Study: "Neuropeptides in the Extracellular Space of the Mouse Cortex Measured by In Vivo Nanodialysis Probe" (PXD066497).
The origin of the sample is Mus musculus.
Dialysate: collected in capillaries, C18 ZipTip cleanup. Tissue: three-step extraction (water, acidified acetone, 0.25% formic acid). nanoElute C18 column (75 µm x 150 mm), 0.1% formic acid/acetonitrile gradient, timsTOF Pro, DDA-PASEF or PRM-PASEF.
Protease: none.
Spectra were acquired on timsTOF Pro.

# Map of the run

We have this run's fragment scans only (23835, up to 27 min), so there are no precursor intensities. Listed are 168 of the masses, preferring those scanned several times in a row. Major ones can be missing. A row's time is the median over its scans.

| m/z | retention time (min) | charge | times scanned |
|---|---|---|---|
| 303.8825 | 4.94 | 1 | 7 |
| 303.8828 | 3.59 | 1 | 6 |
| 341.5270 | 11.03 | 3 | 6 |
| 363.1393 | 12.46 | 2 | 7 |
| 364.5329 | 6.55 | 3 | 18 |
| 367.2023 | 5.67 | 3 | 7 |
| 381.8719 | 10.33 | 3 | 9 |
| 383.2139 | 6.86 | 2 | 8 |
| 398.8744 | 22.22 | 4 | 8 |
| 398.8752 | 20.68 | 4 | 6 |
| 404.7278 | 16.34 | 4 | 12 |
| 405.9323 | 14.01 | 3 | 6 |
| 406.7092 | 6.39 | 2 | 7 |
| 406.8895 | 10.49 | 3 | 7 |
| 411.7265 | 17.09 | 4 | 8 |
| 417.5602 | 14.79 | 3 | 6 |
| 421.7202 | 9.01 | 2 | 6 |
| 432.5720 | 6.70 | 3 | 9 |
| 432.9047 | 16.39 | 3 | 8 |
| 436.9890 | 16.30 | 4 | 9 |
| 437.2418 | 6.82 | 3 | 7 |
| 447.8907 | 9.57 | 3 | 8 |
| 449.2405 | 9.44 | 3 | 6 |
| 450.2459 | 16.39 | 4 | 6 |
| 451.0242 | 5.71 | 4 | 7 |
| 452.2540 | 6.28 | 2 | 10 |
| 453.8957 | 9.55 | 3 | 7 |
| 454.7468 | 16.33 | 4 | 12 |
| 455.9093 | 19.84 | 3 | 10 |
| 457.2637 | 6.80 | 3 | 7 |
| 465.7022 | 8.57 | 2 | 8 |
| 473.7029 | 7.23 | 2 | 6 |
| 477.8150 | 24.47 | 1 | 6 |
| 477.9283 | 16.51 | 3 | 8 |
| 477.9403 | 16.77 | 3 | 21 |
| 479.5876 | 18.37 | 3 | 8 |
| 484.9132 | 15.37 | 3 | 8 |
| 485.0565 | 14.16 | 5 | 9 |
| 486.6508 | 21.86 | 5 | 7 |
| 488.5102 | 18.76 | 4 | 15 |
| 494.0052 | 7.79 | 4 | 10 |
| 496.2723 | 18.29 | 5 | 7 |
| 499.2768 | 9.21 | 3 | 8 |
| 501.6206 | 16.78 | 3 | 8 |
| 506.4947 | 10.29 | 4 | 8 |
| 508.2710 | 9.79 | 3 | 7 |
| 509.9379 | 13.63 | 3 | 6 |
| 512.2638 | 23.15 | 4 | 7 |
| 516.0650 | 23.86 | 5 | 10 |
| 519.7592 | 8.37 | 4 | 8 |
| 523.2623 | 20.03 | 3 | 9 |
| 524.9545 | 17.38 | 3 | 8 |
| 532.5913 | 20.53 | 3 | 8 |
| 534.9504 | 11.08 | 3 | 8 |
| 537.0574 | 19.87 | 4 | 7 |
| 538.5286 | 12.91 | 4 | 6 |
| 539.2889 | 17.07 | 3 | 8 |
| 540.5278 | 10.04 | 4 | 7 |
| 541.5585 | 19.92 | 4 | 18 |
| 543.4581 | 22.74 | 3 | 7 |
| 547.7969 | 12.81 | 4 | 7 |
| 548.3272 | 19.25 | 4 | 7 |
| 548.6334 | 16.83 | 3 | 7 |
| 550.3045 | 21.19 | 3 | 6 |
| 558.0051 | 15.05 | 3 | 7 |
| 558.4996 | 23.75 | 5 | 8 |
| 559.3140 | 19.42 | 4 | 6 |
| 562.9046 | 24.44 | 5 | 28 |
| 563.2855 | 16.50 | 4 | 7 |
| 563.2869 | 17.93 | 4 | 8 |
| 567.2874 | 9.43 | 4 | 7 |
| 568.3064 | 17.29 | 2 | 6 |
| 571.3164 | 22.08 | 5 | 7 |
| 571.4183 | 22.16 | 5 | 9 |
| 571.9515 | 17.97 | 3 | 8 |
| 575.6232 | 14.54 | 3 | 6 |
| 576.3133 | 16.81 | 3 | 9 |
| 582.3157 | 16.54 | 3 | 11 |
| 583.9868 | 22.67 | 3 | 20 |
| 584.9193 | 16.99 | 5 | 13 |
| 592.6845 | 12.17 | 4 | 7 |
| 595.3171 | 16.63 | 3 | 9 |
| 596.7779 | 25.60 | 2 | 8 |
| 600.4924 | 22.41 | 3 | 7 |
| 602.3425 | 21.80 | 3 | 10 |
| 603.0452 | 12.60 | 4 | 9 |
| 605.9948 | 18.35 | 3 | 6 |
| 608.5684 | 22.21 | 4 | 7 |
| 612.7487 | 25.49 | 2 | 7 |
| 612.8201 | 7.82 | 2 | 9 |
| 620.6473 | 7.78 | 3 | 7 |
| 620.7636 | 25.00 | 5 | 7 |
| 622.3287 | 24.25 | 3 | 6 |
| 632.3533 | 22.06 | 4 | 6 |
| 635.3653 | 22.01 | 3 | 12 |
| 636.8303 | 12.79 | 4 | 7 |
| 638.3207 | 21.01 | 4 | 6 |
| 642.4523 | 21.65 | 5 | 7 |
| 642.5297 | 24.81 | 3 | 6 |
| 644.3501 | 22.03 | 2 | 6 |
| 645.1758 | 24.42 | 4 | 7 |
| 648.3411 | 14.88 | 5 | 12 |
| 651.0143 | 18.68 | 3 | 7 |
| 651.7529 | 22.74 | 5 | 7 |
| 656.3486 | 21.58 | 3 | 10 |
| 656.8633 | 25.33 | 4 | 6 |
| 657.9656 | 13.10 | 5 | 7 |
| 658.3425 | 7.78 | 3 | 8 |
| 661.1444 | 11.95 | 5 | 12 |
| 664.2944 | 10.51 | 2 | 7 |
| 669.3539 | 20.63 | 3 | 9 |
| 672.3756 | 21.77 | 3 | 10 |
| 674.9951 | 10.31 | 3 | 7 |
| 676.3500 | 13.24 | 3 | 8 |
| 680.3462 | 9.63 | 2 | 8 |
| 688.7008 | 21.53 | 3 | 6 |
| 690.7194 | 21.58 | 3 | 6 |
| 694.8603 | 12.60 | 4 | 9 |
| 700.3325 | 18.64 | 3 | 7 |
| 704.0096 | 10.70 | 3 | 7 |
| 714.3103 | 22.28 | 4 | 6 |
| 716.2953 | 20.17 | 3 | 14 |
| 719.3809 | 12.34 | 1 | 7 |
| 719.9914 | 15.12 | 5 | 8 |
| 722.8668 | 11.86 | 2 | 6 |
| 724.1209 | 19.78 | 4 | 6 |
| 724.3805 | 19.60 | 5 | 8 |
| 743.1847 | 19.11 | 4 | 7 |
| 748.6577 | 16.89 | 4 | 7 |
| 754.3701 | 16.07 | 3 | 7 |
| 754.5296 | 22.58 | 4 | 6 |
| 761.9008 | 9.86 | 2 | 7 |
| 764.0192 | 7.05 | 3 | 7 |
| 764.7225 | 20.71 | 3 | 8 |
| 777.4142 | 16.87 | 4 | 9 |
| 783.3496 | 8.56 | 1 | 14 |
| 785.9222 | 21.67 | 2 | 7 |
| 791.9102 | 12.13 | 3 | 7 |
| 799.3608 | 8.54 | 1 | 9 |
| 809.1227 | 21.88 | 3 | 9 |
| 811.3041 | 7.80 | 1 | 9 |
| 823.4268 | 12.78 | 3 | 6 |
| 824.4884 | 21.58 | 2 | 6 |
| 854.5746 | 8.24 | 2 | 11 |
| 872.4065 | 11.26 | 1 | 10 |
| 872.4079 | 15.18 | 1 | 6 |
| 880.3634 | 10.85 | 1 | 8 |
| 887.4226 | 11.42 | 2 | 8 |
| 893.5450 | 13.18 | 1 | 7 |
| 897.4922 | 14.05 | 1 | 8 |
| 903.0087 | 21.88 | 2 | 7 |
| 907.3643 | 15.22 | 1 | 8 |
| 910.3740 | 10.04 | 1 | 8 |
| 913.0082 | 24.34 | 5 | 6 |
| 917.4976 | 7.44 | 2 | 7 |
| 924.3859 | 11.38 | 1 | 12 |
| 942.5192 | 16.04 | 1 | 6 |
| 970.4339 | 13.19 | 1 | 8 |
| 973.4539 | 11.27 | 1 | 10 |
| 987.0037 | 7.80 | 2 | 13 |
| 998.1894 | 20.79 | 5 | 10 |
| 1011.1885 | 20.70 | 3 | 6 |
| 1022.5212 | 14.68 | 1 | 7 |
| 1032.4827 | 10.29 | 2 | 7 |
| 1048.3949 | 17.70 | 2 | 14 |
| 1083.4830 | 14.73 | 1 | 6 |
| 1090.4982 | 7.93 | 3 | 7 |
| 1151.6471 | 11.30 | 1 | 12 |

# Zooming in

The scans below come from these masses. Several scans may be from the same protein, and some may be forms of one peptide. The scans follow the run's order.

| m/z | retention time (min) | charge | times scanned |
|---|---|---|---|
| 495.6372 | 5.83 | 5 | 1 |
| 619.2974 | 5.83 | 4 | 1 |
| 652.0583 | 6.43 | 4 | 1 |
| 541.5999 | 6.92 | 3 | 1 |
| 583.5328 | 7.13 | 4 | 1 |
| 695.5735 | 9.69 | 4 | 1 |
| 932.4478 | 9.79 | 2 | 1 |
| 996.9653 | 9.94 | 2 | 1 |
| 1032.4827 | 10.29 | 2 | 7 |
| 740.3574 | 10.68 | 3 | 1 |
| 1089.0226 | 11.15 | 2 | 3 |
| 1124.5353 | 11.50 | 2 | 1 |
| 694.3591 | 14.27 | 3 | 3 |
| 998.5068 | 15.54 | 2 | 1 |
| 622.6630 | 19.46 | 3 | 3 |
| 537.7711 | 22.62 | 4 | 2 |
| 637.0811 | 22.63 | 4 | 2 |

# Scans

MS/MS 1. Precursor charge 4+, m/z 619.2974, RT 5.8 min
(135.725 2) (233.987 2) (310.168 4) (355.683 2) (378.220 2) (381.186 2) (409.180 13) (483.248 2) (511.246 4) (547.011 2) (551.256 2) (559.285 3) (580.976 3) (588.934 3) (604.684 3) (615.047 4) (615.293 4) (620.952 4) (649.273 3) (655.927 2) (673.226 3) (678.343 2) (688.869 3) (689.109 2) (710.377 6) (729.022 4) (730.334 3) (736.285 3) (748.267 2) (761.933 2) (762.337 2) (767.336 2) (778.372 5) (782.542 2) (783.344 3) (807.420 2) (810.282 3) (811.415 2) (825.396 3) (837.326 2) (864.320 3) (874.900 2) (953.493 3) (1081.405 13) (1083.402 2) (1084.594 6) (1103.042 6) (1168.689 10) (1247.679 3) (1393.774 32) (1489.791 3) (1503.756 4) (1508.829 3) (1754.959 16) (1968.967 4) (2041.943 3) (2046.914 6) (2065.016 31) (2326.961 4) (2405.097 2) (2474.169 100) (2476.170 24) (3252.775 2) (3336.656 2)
Peak annotations: 310.168 y2, 511.246 y4, 710.377 y6, 825.396 y7, 953.493 y8, 1393.774 y12, 1508.829 y13, 1968.967 y17, 409.180 b4, 736.285 b7, 837.326 b8, 1081.405 b10, 588.934 b16+++, 688.869 y12-NH3++, 381.186 a4, 615.047 prec-NH3++++, 2474.169 prec, 673.226 int. PDDTED, 615.293 prec-NH3++++ M+1
Proposed sequence: AAEHPDDTEDPKSKKDAKSNYK (fairly high)
Protein: Small acidic protein (Smap, Q9R0P4)

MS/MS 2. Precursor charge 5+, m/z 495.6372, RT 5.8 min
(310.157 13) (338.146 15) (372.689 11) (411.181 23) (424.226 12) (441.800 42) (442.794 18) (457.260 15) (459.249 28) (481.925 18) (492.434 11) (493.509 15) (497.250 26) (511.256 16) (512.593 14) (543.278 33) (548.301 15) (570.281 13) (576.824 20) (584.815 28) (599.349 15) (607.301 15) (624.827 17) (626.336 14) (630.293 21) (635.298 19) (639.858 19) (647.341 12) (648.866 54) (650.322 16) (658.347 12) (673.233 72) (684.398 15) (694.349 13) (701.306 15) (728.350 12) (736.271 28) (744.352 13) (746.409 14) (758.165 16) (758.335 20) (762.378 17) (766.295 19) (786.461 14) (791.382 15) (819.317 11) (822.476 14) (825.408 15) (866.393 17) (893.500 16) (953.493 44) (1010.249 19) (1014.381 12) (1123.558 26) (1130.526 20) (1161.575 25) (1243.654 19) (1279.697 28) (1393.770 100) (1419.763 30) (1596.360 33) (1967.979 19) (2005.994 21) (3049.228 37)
Same neutral mass as scan 1, in a different charge state and at about the same time. The peaks in common include scan 1's y4, y7, y8 and y12.
Peak annotations: 424.226 y3, 511.256 y4, 825.408 y7, 953.493 y8, 584.815 y10++, 648.866 y11++, 1393.770 y12, 1279.697 y11-NH3, 639.858 y11-H2O++, 819.317 b8-H2O, 338.146 int. AEH, 673.233 int. PDDTED, 684.398 int. PKSKKD
Proposed sequence: AAEHPDDTEDPKSKKDAKSNYK (fairly high)
Protein: Small acidic protein (Smap, Q9R0P4)

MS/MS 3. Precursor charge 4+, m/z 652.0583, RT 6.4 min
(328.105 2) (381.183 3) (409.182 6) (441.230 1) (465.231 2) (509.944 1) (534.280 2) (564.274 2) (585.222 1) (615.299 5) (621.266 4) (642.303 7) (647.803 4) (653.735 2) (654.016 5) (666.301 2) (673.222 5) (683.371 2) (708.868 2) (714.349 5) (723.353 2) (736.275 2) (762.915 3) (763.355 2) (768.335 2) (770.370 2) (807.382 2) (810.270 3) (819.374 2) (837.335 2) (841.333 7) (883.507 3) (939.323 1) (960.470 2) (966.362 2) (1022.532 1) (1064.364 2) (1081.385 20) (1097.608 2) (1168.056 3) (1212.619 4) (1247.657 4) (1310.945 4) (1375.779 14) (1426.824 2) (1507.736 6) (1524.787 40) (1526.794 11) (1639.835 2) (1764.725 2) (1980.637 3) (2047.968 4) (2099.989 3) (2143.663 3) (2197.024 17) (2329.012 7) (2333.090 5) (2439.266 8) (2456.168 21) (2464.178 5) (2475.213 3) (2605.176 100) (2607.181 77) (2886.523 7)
Against scan 1, this peptide measures about 131.04 Da heavier. The peaks in common include that scan's b4, b7 and b8. Shifted by that mass: that scan's y4 to 642.303 (y5 here), y17 to 2099.989 (y18 here).
Peak annotations: 642.303 y5, 1212.619 y10, 762.915 y13++, 1639.835 y14, 2099.989 y18, 2197.024 y19, 409.182 b4, 621.266 b6, 736.275 b7, 837.335 b8, 966.362 b9, 2456.168 b22, 647.803 prec-NH3++++
Proposed sequence: AAEHPDDTEDPKSKKDAKSNYKM (fairly high)
Protein: Small acidic protein (Smap, Q9R0P4)

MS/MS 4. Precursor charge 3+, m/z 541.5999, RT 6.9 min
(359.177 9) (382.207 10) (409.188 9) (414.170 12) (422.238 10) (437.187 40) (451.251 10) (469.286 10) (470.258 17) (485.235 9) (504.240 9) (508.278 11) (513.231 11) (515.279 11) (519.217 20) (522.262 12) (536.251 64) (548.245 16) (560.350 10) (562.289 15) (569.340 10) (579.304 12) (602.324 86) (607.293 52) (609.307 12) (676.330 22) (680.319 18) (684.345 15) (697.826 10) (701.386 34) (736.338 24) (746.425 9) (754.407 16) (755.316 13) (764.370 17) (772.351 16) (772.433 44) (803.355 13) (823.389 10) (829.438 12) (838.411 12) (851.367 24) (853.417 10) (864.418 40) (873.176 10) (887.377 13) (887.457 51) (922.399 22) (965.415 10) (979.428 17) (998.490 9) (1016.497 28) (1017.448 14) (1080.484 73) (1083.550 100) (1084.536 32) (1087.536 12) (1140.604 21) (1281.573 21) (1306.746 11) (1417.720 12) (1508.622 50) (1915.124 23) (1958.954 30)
Peak annotations: 602.324 y5, 701.386 y6, 772.433 y7, 887.457 y8, 1016.497 y9, 1087.536 y10, 437.187 b4, 536.251 b5, 607.293 b6, 736.338 b7, 851.367 b8, 922.399 b9, 998.490 y9-H2O, 469.286 int. SRPK
Proposed sequence: HNGQVAEDAVSRPKD (high)
Protein: Neurosecretory protein VGF (Vgf, Q0VGU4)

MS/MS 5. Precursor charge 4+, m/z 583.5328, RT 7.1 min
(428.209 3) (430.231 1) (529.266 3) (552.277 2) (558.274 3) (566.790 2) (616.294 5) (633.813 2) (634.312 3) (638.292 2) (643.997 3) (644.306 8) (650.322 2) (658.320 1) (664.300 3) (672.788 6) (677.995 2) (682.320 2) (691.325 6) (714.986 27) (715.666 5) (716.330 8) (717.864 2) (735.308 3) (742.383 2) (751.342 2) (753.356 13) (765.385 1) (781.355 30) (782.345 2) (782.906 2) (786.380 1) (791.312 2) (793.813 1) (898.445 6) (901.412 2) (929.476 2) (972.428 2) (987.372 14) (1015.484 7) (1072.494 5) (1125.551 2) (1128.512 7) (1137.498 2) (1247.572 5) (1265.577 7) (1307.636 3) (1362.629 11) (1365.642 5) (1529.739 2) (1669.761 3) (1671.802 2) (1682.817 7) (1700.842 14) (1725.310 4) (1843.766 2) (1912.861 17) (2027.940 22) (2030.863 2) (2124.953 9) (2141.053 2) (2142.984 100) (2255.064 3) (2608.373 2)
Peak annotations: 644.306 b6, 781.355 b7, 1015.484 b9, 1072.494 b10, 650.322 b12++, 1700.842 b16, 2027.940 b19, 2142.984 b20, 1682.817 b16-H2O, 2124.953 b20-H2O, 753.356 a7
Proposed sequence: [+42.0106]-SAARESHPHGVKRSASPDDDLG (fairly high)
Protein: Small acidic protein (Smap, Q9R0P4)

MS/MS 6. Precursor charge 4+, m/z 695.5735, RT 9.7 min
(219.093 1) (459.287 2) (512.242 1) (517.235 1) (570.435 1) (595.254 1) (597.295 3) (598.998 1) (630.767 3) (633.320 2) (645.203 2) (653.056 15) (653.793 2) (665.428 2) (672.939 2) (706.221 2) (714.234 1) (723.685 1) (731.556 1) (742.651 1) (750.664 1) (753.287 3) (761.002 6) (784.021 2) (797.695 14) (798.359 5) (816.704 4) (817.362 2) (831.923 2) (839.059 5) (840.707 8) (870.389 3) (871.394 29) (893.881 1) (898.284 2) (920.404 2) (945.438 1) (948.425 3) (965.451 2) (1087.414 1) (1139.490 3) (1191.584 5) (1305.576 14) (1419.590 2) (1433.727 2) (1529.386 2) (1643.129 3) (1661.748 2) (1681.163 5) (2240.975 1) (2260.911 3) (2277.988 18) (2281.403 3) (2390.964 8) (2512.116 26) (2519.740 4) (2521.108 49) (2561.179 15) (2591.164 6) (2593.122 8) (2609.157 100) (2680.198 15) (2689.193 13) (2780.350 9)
Peak annotations: 948.425 y8, 2512.116 y21, 2609.157 y22, 870.389 y22+++, 2680.198 y23, 816.704 b21+++, 2561.179 b22, 2591.164 y22-H2O
Proposed sequence: VAPPRPQTQDRDPEEDDRSEELEA (fairly high)
Protein: Neurosecretory protein VGF (Vgf, Q0VGU4)

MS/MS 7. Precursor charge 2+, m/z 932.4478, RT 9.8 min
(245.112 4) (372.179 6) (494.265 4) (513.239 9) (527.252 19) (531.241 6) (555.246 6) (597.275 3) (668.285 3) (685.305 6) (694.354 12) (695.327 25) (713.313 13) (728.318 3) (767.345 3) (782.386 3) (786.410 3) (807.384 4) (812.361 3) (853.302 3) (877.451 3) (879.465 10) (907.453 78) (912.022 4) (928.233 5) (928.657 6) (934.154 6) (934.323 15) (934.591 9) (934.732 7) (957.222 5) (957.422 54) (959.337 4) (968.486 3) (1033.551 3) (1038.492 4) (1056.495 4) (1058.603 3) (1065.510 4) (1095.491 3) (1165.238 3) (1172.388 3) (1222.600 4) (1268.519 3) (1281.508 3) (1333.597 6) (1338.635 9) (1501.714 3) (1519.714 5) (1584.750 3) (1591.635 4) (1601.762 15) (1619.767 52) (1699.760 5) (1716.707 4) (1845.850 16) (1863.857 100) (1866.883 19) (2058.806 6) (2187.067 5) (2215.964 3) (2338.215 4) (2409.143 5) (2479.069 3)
Peak annotations: 245.112 y2, 531.241 y5, 957.422 y10, 1056.495 y11, 527.252 b5, 907.453 b9, 1619.767 b17, 513.239 y5-H2O, 728.318 y7-H2O, 1038.492 y11-H2O, 1501.714 b16-NH3, 1601.762 b17-H2O, 879.465 a9, 555.246 int. PGGSQQ
Proposed sequence: DRPASPPSVPGGSQQGTPE (fairly high)
Protein: Neurosecretory protein VGF (Vgf, Q0VGU4)

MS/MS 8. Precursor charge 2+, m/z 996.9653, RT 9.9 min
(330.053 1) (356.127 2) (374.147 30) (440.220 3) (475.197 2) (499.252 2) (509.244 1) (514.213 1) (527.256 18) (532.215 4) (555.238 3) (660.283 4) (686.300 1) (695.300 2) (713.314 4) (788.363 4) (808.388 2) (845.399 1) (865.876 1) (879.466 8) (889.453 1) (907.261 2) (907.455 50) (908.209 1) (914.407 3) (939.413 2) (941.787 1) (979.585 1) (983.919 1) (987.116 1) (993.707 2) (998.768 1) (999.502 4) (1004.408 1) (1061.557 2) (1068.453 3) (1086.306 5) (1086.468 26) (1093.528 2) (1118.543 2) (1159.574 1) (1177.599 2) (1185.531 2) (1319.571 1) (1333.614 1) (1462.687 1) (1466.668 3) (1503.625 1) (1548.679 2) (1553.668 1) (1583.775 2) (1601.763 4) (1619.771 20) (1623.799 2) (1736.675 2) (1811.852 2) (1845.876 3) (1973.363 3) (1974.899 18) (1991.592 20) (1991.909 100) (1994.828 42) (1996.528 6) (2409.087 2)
Against scan 7, this peptide measures about 129.03 Da heavier. The peaks in common include scan 7's b5, b9 and b17. Shifted by that mass: scan 7's y2 to 374.147 (y3 here), y5 to 660.283 (y6 here), y10 to 1086.468 (y11 here), y11 to 1185.531 (y12 here).
Peak annotations: 374.147 y3, 475.197 y4, 532.215 y5, 660.283 y6, 1086.468 y11, 1185.531 y12, 1466.668 y15, 1553.668 y16, 440.220 b4, 527.256 b5, 808.388 b8, 907.455 b9, 1061.557 b11, 1118.543 b12, 1619.771 b17, 1845.876 b19, 514.213 y5-H2O, 1068.453 y11-H2O, 509.244 b5-H2O, 889.453 b9-H2O, 1601.763 b17-H2O, 879.466 a9
Proposed sequence: DRPASPPSVPGGSQQGTPEE (high)
Protein: Neurosecretory protein VGF (Vgf, Q0VGU4)

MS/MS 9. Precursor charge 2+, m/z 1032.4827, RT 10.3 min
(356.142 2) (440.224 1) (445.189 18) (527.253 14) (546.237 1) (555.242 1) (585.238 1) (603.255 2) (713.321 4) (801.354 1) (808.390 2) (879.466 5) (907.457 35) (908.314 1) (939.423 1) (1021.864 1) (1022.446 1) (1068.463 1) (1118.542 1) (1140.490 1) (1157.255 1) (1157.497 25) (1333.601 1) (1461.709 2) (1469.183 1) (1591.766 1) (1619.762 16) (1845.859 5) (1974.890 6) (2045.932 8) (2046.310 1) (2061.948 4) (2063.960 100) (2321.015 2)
Relative to scan 8, the neutral mass is about 71.03 Da heavier. Shared peaks include that scan's b4, b5, b8, b9, b12, b17 and b19. Moved by the same mass: scan 8's y3 to 445.189 (y4 here), y4 to 546.237 (y5 here), y5 to 603.255 (y6 here), y11 to 1157.497 (y12 here).
Peak annotations: 445.189 y4, 546.237 y5, 603.255 y6, 1157.497 y12, 440.224 b4, 527.253 b5, 808.390 b8, 907.457 b9, 1118.542 b12, 1461.709 b15, 1619.762 b17, 1845.859 b19, 1974.890 b20, 879.466 a9, 1591.766 a17, 356.142 int. PEE
Proposed sequence: DRPASPPSVPGGSQQGTPEEA (high)
Protein: Neurosecretory protein VGF (Vgf, Q0VGU4)

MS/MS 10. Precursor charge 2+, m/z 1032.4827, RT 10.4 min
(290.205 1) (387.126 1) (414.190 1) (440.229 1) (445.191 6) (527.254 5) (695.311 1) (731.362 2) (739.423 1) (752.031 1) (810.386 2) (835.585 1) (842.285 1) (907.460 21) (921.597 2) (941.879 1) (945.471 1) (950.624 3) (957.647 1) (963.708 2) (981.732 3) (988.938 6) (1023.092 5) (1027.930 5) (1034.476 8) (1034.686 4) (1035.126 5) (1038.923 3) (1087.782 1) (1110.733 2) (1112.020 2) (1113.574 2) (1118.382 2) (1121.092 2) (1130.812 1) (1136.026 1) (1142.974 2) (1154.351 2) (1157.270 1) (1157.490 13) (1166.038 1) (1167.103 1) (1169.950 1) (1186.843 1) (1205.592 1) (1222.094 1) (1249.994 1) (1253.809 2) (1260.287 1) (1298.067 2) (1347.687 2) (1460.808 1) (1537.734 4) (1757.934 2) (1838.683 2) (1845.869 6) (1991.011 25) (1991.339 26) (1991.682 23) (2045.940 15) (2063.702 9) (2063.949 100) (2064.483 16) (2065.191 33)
Same precursor as scan 9 and at about the same time. The peaks in common include scan 9's b4, b5, b9, b19, y4 and y12.
Peak annotations: 445.191 y4, 1157.490 y12, 1537.734 y16, 440.229 b4, 527.254 b5, 907.460 b9, 1205.592 b13, 731.362 b15++, 810.386 b17++, 1845.869 b19, 2063.949 prec
Proposed sequence: DRPASPPSVPGGSQQGTPEEA (fairly high)
Protein: Neurosecretory protein VGF (Vgf, Q0VGU4)

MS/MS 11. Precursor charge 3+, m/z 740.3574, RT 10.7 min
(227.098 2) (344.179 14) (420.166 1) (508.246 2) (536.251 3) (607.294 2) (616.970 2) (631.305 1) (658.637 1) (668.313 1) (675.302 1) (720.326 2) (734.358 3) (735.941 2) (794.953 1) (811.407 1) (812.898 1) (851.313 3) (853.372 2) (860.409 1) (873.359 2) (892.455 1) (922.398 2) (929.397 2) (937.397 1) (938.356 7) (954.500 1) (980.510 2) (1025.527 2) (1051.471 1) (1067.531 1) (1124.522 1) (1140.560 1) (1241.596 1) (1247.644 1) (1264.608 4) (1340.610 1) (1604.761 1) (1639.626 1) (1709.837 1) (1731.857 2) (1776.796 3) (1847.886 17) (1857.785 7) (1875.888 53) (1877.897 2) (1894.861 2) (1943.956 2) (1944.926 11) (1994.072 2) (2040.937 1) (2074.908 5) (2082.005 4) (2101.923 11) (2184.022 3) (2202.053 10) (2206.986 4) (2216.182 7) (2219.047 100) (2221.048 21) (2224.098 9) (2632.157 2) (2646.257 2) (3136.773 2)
Compared with scan 4, the neutral mass is about 596.27 Da heavier. The peaks in common include scan 4's b5, b6 and b9.
Peak annotations: 344.179 y3, 2082.005 y20, 536.251 b5, 607.294 b6, 922.398 b9, 1264.608 b12, 1604.761 b15, 860.409 b16++, 1776.796 b17, 1875.888 b18, 420.166 b4-NH3, 1847.886 a18, 734.358 prec-H2O+++, 2219.047 prec
Proposed sequence: HNGQVAEDAVSRPKDDGVPEV (fairly high)
Protein: Neurosecretory protein VGF (Vgf, Q0VGU4)

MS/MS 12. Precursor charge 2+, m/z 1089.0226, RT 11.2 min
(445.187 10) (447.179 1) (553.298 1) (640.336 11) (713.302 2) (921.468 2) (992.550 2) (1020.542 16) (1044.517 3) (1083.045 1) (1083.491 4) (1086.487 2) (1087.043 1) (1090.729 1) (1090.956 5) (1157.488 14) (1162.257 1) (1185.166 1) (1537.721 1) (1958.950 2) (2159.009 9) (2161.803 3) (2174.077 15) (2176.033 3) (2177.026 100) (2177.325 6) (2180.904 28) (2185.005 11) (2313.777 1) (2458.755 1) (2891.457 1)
Compared with scan 9, the neutral mass is about 113.08 Da heavier. Recurring here: scan 9's y4 and y12. Moved by the same mass: scan 9's b4 to 553.298 (b5 here), b5 to 640.336 (b6 here), b8 to 921.468 (b9 here), b9 to 1020.542 (b10 here), b19 to 1958.950 (b20 here).
Peak annotations: 445.187 y4, 1157.488 y12, 1537.721 y16, 553.298 b5, 640.336 b6, 921.468 b9, 1020.542 b10, 1958.950 b20, 1044.517 b21++, 713.302 y7-H2O, 992.550 a10, 2177.026 prec
Proposed sequence: LDRPASPPSVPGGSQQGTPEEA (fairly high)
Protein: Neurosecretory protein VGF (Vgf, Q0VGU4)

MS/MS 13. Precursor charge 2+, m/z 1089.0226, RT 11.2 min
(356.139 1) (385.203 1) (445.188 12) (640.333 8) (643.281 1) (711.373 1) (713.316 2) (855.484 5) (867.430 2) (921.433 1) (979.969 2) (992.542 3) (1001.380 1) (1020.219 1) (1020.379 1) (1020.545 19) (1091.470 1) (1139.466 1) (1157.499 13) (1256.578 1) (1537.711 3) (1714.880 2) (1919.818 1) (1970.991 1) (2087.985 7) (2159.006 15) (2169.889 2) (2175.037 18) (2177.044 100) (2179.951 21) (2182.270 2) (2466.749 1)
The same precursor as scan 12 and at about the same time. The peaks in common include scan 12's b6, b10, y4, y12 and y16.
Peak annotations: 445.188 y4, 1157.499 y12, 1256.578 y13, 1537.711 y16, 640.333 b6, 1020.545 b10, 979.969 b20++, 2087.985 b21, 713.316 y7-H2O, 1139.466 y12-H2O, 1714.880 b18-H2O, 992.542 a10, 2177.044 prec
Proposed sequence: LDRPASPPSVPGGSQQGTPEEA (fairly high)
Protein: Neurosecretory protein VGF (Vgf, Q0VGU4)

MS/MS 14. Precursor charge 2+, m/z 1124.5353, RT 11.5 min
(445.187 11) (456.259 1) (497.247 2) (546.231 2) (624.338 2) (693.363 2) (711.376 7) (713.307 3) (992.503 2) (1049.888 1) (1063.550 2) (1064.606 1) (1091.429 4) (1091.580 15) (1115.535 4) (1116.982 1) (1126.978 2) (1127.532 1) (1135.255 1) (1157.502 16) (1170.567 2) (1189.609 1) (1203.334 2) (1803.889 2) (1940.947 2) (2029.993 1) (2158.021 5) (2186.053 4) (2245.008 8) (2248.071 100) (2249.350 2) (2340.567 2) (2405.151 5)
Against scan 12, the neutral mass is about 71.03 Da heavier. Shared peaks include that scan's y4 and y12. Moved by the same mass: scan 12's b5 to 624.338 (b6 here), b6 to 711.376 (b7 here), b9 to 992.503 (b10 here), b10 to 1091.580 (b11 here), b20 to 2029.993 (b21 here).
Peak annotations: 445.187 y4, 546.231 y5, 1157.502 y12, 456.259 b4, 624.338 b6, 711.376 b7, 992.503 b10, 1091.580 b11, 1803.889 b19, 2029.993 b21, 713.307 y7-H2O, 693.363 b7-H2O, 1115.535 prec-H2O++, 2248.071 prec
Proposed sequence: ALDRPASPPSVPGGSQQGTPEEA (fairly high)
Protein: Neurosecretory protein VGF (Vgf, Q0VGU4)

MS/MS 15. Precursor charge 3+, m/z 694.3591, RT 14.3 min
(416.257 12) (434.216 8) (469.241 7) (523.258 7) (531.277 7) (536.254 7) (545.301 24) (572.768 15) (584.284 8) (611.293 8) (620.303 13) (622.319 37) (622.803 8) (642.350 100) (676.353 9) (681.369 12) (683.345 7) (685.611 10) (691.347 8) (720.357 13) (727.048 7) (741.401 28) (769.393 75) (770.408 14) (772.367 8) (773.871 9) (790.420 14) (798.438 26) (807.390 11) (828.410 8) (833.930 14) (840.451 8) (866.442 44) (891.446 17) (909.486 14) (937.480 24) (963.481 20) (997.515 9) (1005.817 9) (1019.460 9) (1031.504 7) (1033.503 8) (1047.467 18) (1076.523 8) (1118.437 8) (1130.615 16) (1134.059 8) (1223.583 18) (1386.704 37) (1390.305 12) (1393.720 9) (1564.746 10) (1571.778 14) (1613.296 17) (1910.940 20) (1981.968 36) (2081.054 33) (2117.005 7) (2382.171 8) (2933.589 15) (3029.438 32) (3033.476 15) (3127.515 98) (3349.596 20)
Peak annotations: 416.257 y4, 545.301 y5, 642.350 y6, 798.438 y8, 833.930 y16++, 891.446 y17++, 1910.940 y18, 1981.968 y19, 828.410 b8, 720.357 b14++
Proposed sequence: VAEDAVSRPKDDGVPEVRAA (fairly high)
Protein: Neurosecretory protein VGF (Vgf, Q0VGU4)

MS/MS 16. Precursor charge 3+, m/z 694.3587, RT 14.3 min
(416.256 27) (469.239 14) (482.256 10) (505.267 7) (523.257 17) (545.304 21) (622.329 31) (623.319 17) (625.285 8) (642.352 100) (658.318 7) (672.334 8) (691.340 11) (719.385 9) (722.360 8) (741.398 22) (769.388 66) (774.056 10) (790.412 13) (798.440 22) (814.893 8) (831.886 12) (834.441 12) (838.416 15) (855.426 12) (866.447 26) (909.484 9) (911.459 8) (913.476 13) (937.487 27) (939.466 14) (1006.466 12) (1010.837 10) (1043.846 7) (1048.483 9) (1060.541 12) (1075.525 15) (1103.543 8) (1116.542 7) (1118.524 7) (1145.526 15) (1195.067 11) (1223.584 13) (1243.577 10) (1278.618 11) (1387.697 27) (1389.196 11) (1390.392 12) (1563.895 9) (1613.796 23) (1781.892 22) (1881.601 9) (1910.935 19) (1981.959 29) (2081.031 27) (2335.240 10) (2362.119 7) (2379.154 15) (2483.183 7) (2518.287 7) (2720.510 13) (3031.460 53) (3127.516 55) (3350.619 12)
The same precursor as scan 15 and at about the same time. Recurring here: that scan's y4, y5, y6, y8, y18 and y19.
Peak annotations: 416.256 y4, 545.304 y5, 642.352 y6, 798.440 y8, 913.476 y9, 1781.892 y17, 1910.935 y18, 1981.959 y19, 2081.031 prec
Proposed sequence: VAEDAVSRPKDDGVPEVRAA (fairly high)
Protein: Neurosecretory protein VGF (Vgf, Q0VGU4)

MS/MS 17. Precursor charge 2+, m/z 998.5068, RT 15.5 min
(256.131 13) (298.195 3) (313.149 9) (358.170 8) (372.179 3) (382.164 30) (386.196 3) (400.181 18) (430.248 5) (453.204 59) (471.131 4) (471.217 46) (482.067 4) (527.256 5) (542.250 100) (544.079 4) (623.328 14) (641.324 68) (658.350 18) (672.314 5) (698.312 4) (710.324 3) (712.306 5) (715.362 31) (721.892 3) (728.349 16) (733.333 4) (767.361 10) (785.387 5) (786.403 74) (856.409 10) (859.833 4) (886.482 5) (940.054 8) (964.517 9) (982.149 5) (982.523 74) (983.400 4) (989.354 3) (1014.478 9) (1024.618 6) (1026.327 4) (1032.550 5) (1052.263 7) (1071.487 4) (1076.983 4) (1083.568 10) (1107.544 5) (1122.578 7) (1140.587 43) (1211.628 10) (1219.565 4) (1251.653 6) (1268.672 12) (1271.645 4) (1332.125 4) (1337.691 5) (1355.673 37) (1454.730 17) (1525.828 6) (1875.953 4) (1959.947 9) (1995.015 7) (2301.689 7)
Peak annotations: 658.350 y6, 715.362 y7, 786.403 y8, 982.523 y10, 1083.568 y11, 1140.587 y12, 1211.628 y13, 1268.672 y14, 1355.673 y15, 1454.730 y16, 256.131 b3, 313.149 b4, 400.181 b5, 471.217 b6, 542.250 b7, 641.324 b8, 728.349 b9, 785.387 b10, 856.409 b11, 1014.478 b13, 386.196 y3-NH3, 964.517 y10-H2O, 1122.578 y12-H2O, 1251.653 y14-NH3, 1337.691 y15-H2O, 382.164 b5-H2O, 453.204 b6-H2O, 767.361 b10-H2O, 527.256 int. PTGRD
Proposed sequence: [+42.0106]-AAAGSAAVSGAGTPVAGPTGRDL (high)
Protein: SNARE-associated protein Snapin (Snapin, Q9Z266)

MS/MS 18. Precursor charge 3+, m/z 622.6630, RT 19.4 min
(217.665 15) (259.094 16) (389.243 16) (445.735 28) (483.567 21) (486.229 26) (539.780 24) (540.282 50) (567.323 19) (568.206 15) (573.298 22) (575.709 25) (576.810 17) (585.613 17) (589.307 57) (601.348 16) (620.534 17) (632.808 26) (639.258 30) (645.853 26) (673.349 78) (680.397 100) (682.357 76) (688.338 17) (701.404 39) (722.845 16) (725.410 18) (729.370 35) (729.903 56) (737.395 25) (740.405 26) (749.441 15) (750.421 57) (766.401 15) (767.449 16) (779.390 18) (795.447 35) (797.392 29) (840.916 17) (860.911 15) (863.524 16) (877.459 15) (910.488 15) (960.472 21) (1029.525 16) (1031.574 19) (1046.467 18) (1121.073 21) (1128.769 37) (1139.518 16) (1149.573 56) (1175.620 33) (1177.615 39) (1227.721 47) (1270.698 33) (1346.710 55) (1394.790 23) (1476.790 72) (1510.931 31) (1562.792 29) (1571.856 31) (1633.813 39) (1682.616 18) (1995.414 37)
Peak annotations: 567.323 b5, 680.397 b6, 539.780 b10++, 1177.615 b11, 589.307 b11++, 682.357 b13++, 1476.790 b14, 795.447 b15++, 259.094 y2-H2O, 766.401 y14-H2O++, 1346.710 b13-NH3, 673.349 b13-H2O++, 729.903 b14-H2O++, 1571.856 b15-H2O
Proposed sequence: STKLHLPADDVVSIIEE (fairly high)
Protein: Neurosecretory protein VGF (Vgf, Q0VGU4)

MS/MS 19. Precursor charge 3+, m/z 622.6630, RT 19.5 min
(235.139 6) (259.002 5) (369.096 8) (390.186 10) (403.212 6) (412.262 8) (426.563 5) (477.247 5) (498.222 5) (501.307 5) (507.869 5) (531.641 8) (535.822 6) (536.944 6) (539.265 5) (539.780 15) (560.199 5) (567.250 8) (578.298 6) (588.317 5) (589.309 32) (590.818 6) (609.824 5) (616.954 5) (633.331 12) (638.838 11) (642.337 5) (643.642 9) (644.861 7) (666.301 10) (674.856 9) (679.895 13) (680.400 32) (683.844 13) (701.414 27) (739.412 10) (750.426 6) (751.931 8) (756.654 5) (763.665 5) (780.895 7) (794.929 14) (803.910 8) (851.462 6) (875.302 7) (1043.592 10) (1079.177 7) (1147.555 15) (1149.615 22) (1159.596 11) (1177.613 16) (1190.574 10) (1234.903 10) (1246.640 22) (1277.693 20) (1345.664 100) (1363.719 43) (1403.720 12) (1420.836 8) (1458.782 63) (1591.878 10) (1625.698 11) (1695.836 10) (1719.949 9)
The same precursor as scan 18 and at about the same time. The peaks in common include that scan's b6, b10++, b11 and b11++.
Peak annotations: 390.186 y3, 680.400 b6, 539.780 b10++, 1177.613 b11, 589.309 b11++, 638.838 b12++, 1363.719 b13, 412.262 b4-H2O, 1159.596 b11-H2O, 1458.782 b14-H2O, 851.462 b16-NH3++, 1149.615 a11
Proposed sequence: STKLHLPADDVVSIIEE (fairly high)
Protein: Neurosecretory protein VGF (Vgf, Q0VGU4)

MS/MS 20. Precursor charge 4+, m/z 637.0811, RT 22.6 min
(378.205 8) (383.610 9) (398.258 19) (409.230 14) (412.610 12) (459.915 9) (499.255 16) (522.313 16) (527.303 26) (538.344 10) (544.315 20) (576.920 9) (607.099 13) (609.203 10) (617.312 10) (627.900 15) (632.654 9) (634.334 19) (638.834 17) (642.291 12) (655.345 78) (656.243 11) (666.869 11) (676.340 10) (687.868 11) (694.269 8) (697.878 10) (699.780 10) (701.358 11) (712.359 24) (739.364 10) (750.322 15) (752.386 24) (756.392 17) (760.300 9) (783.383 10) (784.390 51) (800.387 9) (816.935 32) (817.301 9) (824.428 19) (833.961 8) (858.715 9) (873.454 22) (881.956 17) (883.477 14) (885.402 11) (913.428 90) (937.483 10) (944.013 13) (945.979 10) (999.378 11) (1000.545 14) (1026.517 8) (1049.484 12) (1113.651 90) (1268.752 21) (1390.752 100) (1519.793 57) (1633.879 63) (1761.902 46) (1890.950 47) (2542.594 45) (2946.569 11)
Peak annotations: 409.230 y3, 522.313 y4, 1000.545 y8, 1113.651 y9, 1390.752 y11, 1519.793 y12, 816.935 y13++, 1761.902 y14, 1890.950 y15, 945.979 y15++, 398.258 b3, 527.303 b4, 655.345 b5, 784.390 b6, 913.428 b7, 1026.517 b8, 937.483 y15-NH3++, 756.392 a6
Proposed sequence: RLQEQEELENYIEHVLLHRP (high)
Protein: Neurosecretory protein VGF (Vgf, Q0VGU4)

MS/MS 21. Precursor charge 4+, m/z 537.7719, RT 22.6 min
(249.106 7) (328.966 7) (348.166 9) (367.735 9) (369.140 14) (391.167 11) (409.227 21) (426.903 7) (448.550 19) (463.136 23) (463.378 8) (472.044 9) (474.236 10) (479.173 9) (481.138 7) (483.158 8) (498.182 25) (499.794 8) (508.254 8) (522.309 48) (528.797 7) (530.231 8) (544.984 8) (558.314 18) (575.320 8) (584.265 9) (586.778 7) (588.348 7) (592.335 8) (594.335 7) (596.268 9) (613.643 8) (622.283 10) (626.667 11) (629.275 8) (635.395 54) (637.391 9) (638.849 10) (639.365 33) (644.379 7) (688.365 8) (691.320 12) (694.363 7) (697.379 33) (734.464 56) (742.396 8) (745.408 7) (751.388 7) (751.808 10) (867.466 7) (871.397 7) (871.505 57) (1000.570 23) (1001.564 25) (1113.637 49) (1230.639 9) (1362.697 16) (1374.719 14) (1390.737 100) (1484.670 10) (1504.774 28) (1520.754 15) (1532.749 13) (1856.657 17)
Compared with scan 20, this peptide measures about 397.24 Da lighter. Shared peaks include that scan's y3, y4, y9 and y11. Shifted by that mass: that scan's b8 to 629.275 (b5 here).
Peak annotations: 409.227 y3, 522.309 y4, 635.395 y5, 734.464 y6, 367.735 y6++, 871.505 y7, 1000.570 y8, 1113.637 y9, 638.849 y10++, 1390.737 y11, 629.275 b5, 751.388 y12-H2O++, 369.140 b3-H2O, 498.182 b4-H2O
Proposed sequence: EQEELENYIEHVLLHRP (high)
Protein: Neurosecretory protein VGF (Vgf, Q0VGU4)

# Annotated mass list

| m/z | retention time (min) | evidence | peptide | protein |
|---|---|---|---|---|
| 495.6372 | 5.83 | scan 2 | AAEHPDDTEDPKSKKDAKSNYK | Smap |
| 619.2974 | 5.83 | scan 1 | AAEHPDDTEDPKSKKDAKSNYK | Smap |
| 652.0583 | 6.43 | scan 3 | AAEHPDDTEDPKSKKDAKSNYKM | Smap |
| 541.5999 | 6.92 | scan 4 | HNGQVAEDAVSRPKD | Vgf |
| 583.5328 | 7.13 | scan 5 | [+42.0106]-SAARESHPHGVKRSASPDDDLG | Smap |
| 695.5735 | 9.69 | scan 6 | VAPPRPQTQDRDPEEDDRSEELEA | Vgf |
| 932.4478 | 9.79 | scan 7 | DRPASPPSVPGGSQQGTPE | Vgf |
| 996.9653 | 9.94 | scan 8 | DRPASPPSVPGGSQQGTPEE | Vgf |
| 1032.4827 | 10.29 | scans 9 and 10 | DRPASPPSVPGGSQQGTPEEA | Vgf |
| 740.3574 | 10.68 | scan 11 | HNGQVAEDAVSRPKDDGVPEV | Vgf |
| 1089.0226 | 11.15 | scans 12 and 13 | LDRPASPPSVPGGSQQGTPEEA | Vgf |
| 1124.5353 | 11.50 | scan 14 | ALDRPASPPSVPGGSQQGTPEEA | Vgf |
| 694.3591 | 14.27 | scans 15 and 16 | VAEDAVSRPKDDGVPEVRAA | Vgf |
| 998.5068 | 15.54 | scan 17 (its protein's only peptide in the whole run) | [+42.0106]-AAAGSAAVSGAGTPVAGPTGRDL | Snapin (rests on one peptide) |
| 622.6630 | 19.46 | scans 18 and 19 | STKLHLPADDVVSIIEE | Vgf |
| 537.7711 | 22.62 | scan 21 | EQEELENYIEHVLLHRP | Vgf |
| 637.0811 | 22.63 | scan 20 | RLQEQEELENYIEHVLLHRP | Vgf |

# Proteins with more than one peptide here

- Scans 1, 2, 3 and 5: 3 peptides of Small acidic protein (Smap, Q9R0P4). These scans cover residues 2-23 and 151-173 of its 181 residues.
- Scans 4, 6, 7, 8, 9, 10, 11, 12, 13, 14, 15, 16, 18, 19, 20 and 21: 12 peptides of Neurosecretory protein VGF (Vgf, Q0VGU4). These scans cover residues 40-63, 90-112, 138-161, 463-479 and 598-617 of its 617 residues.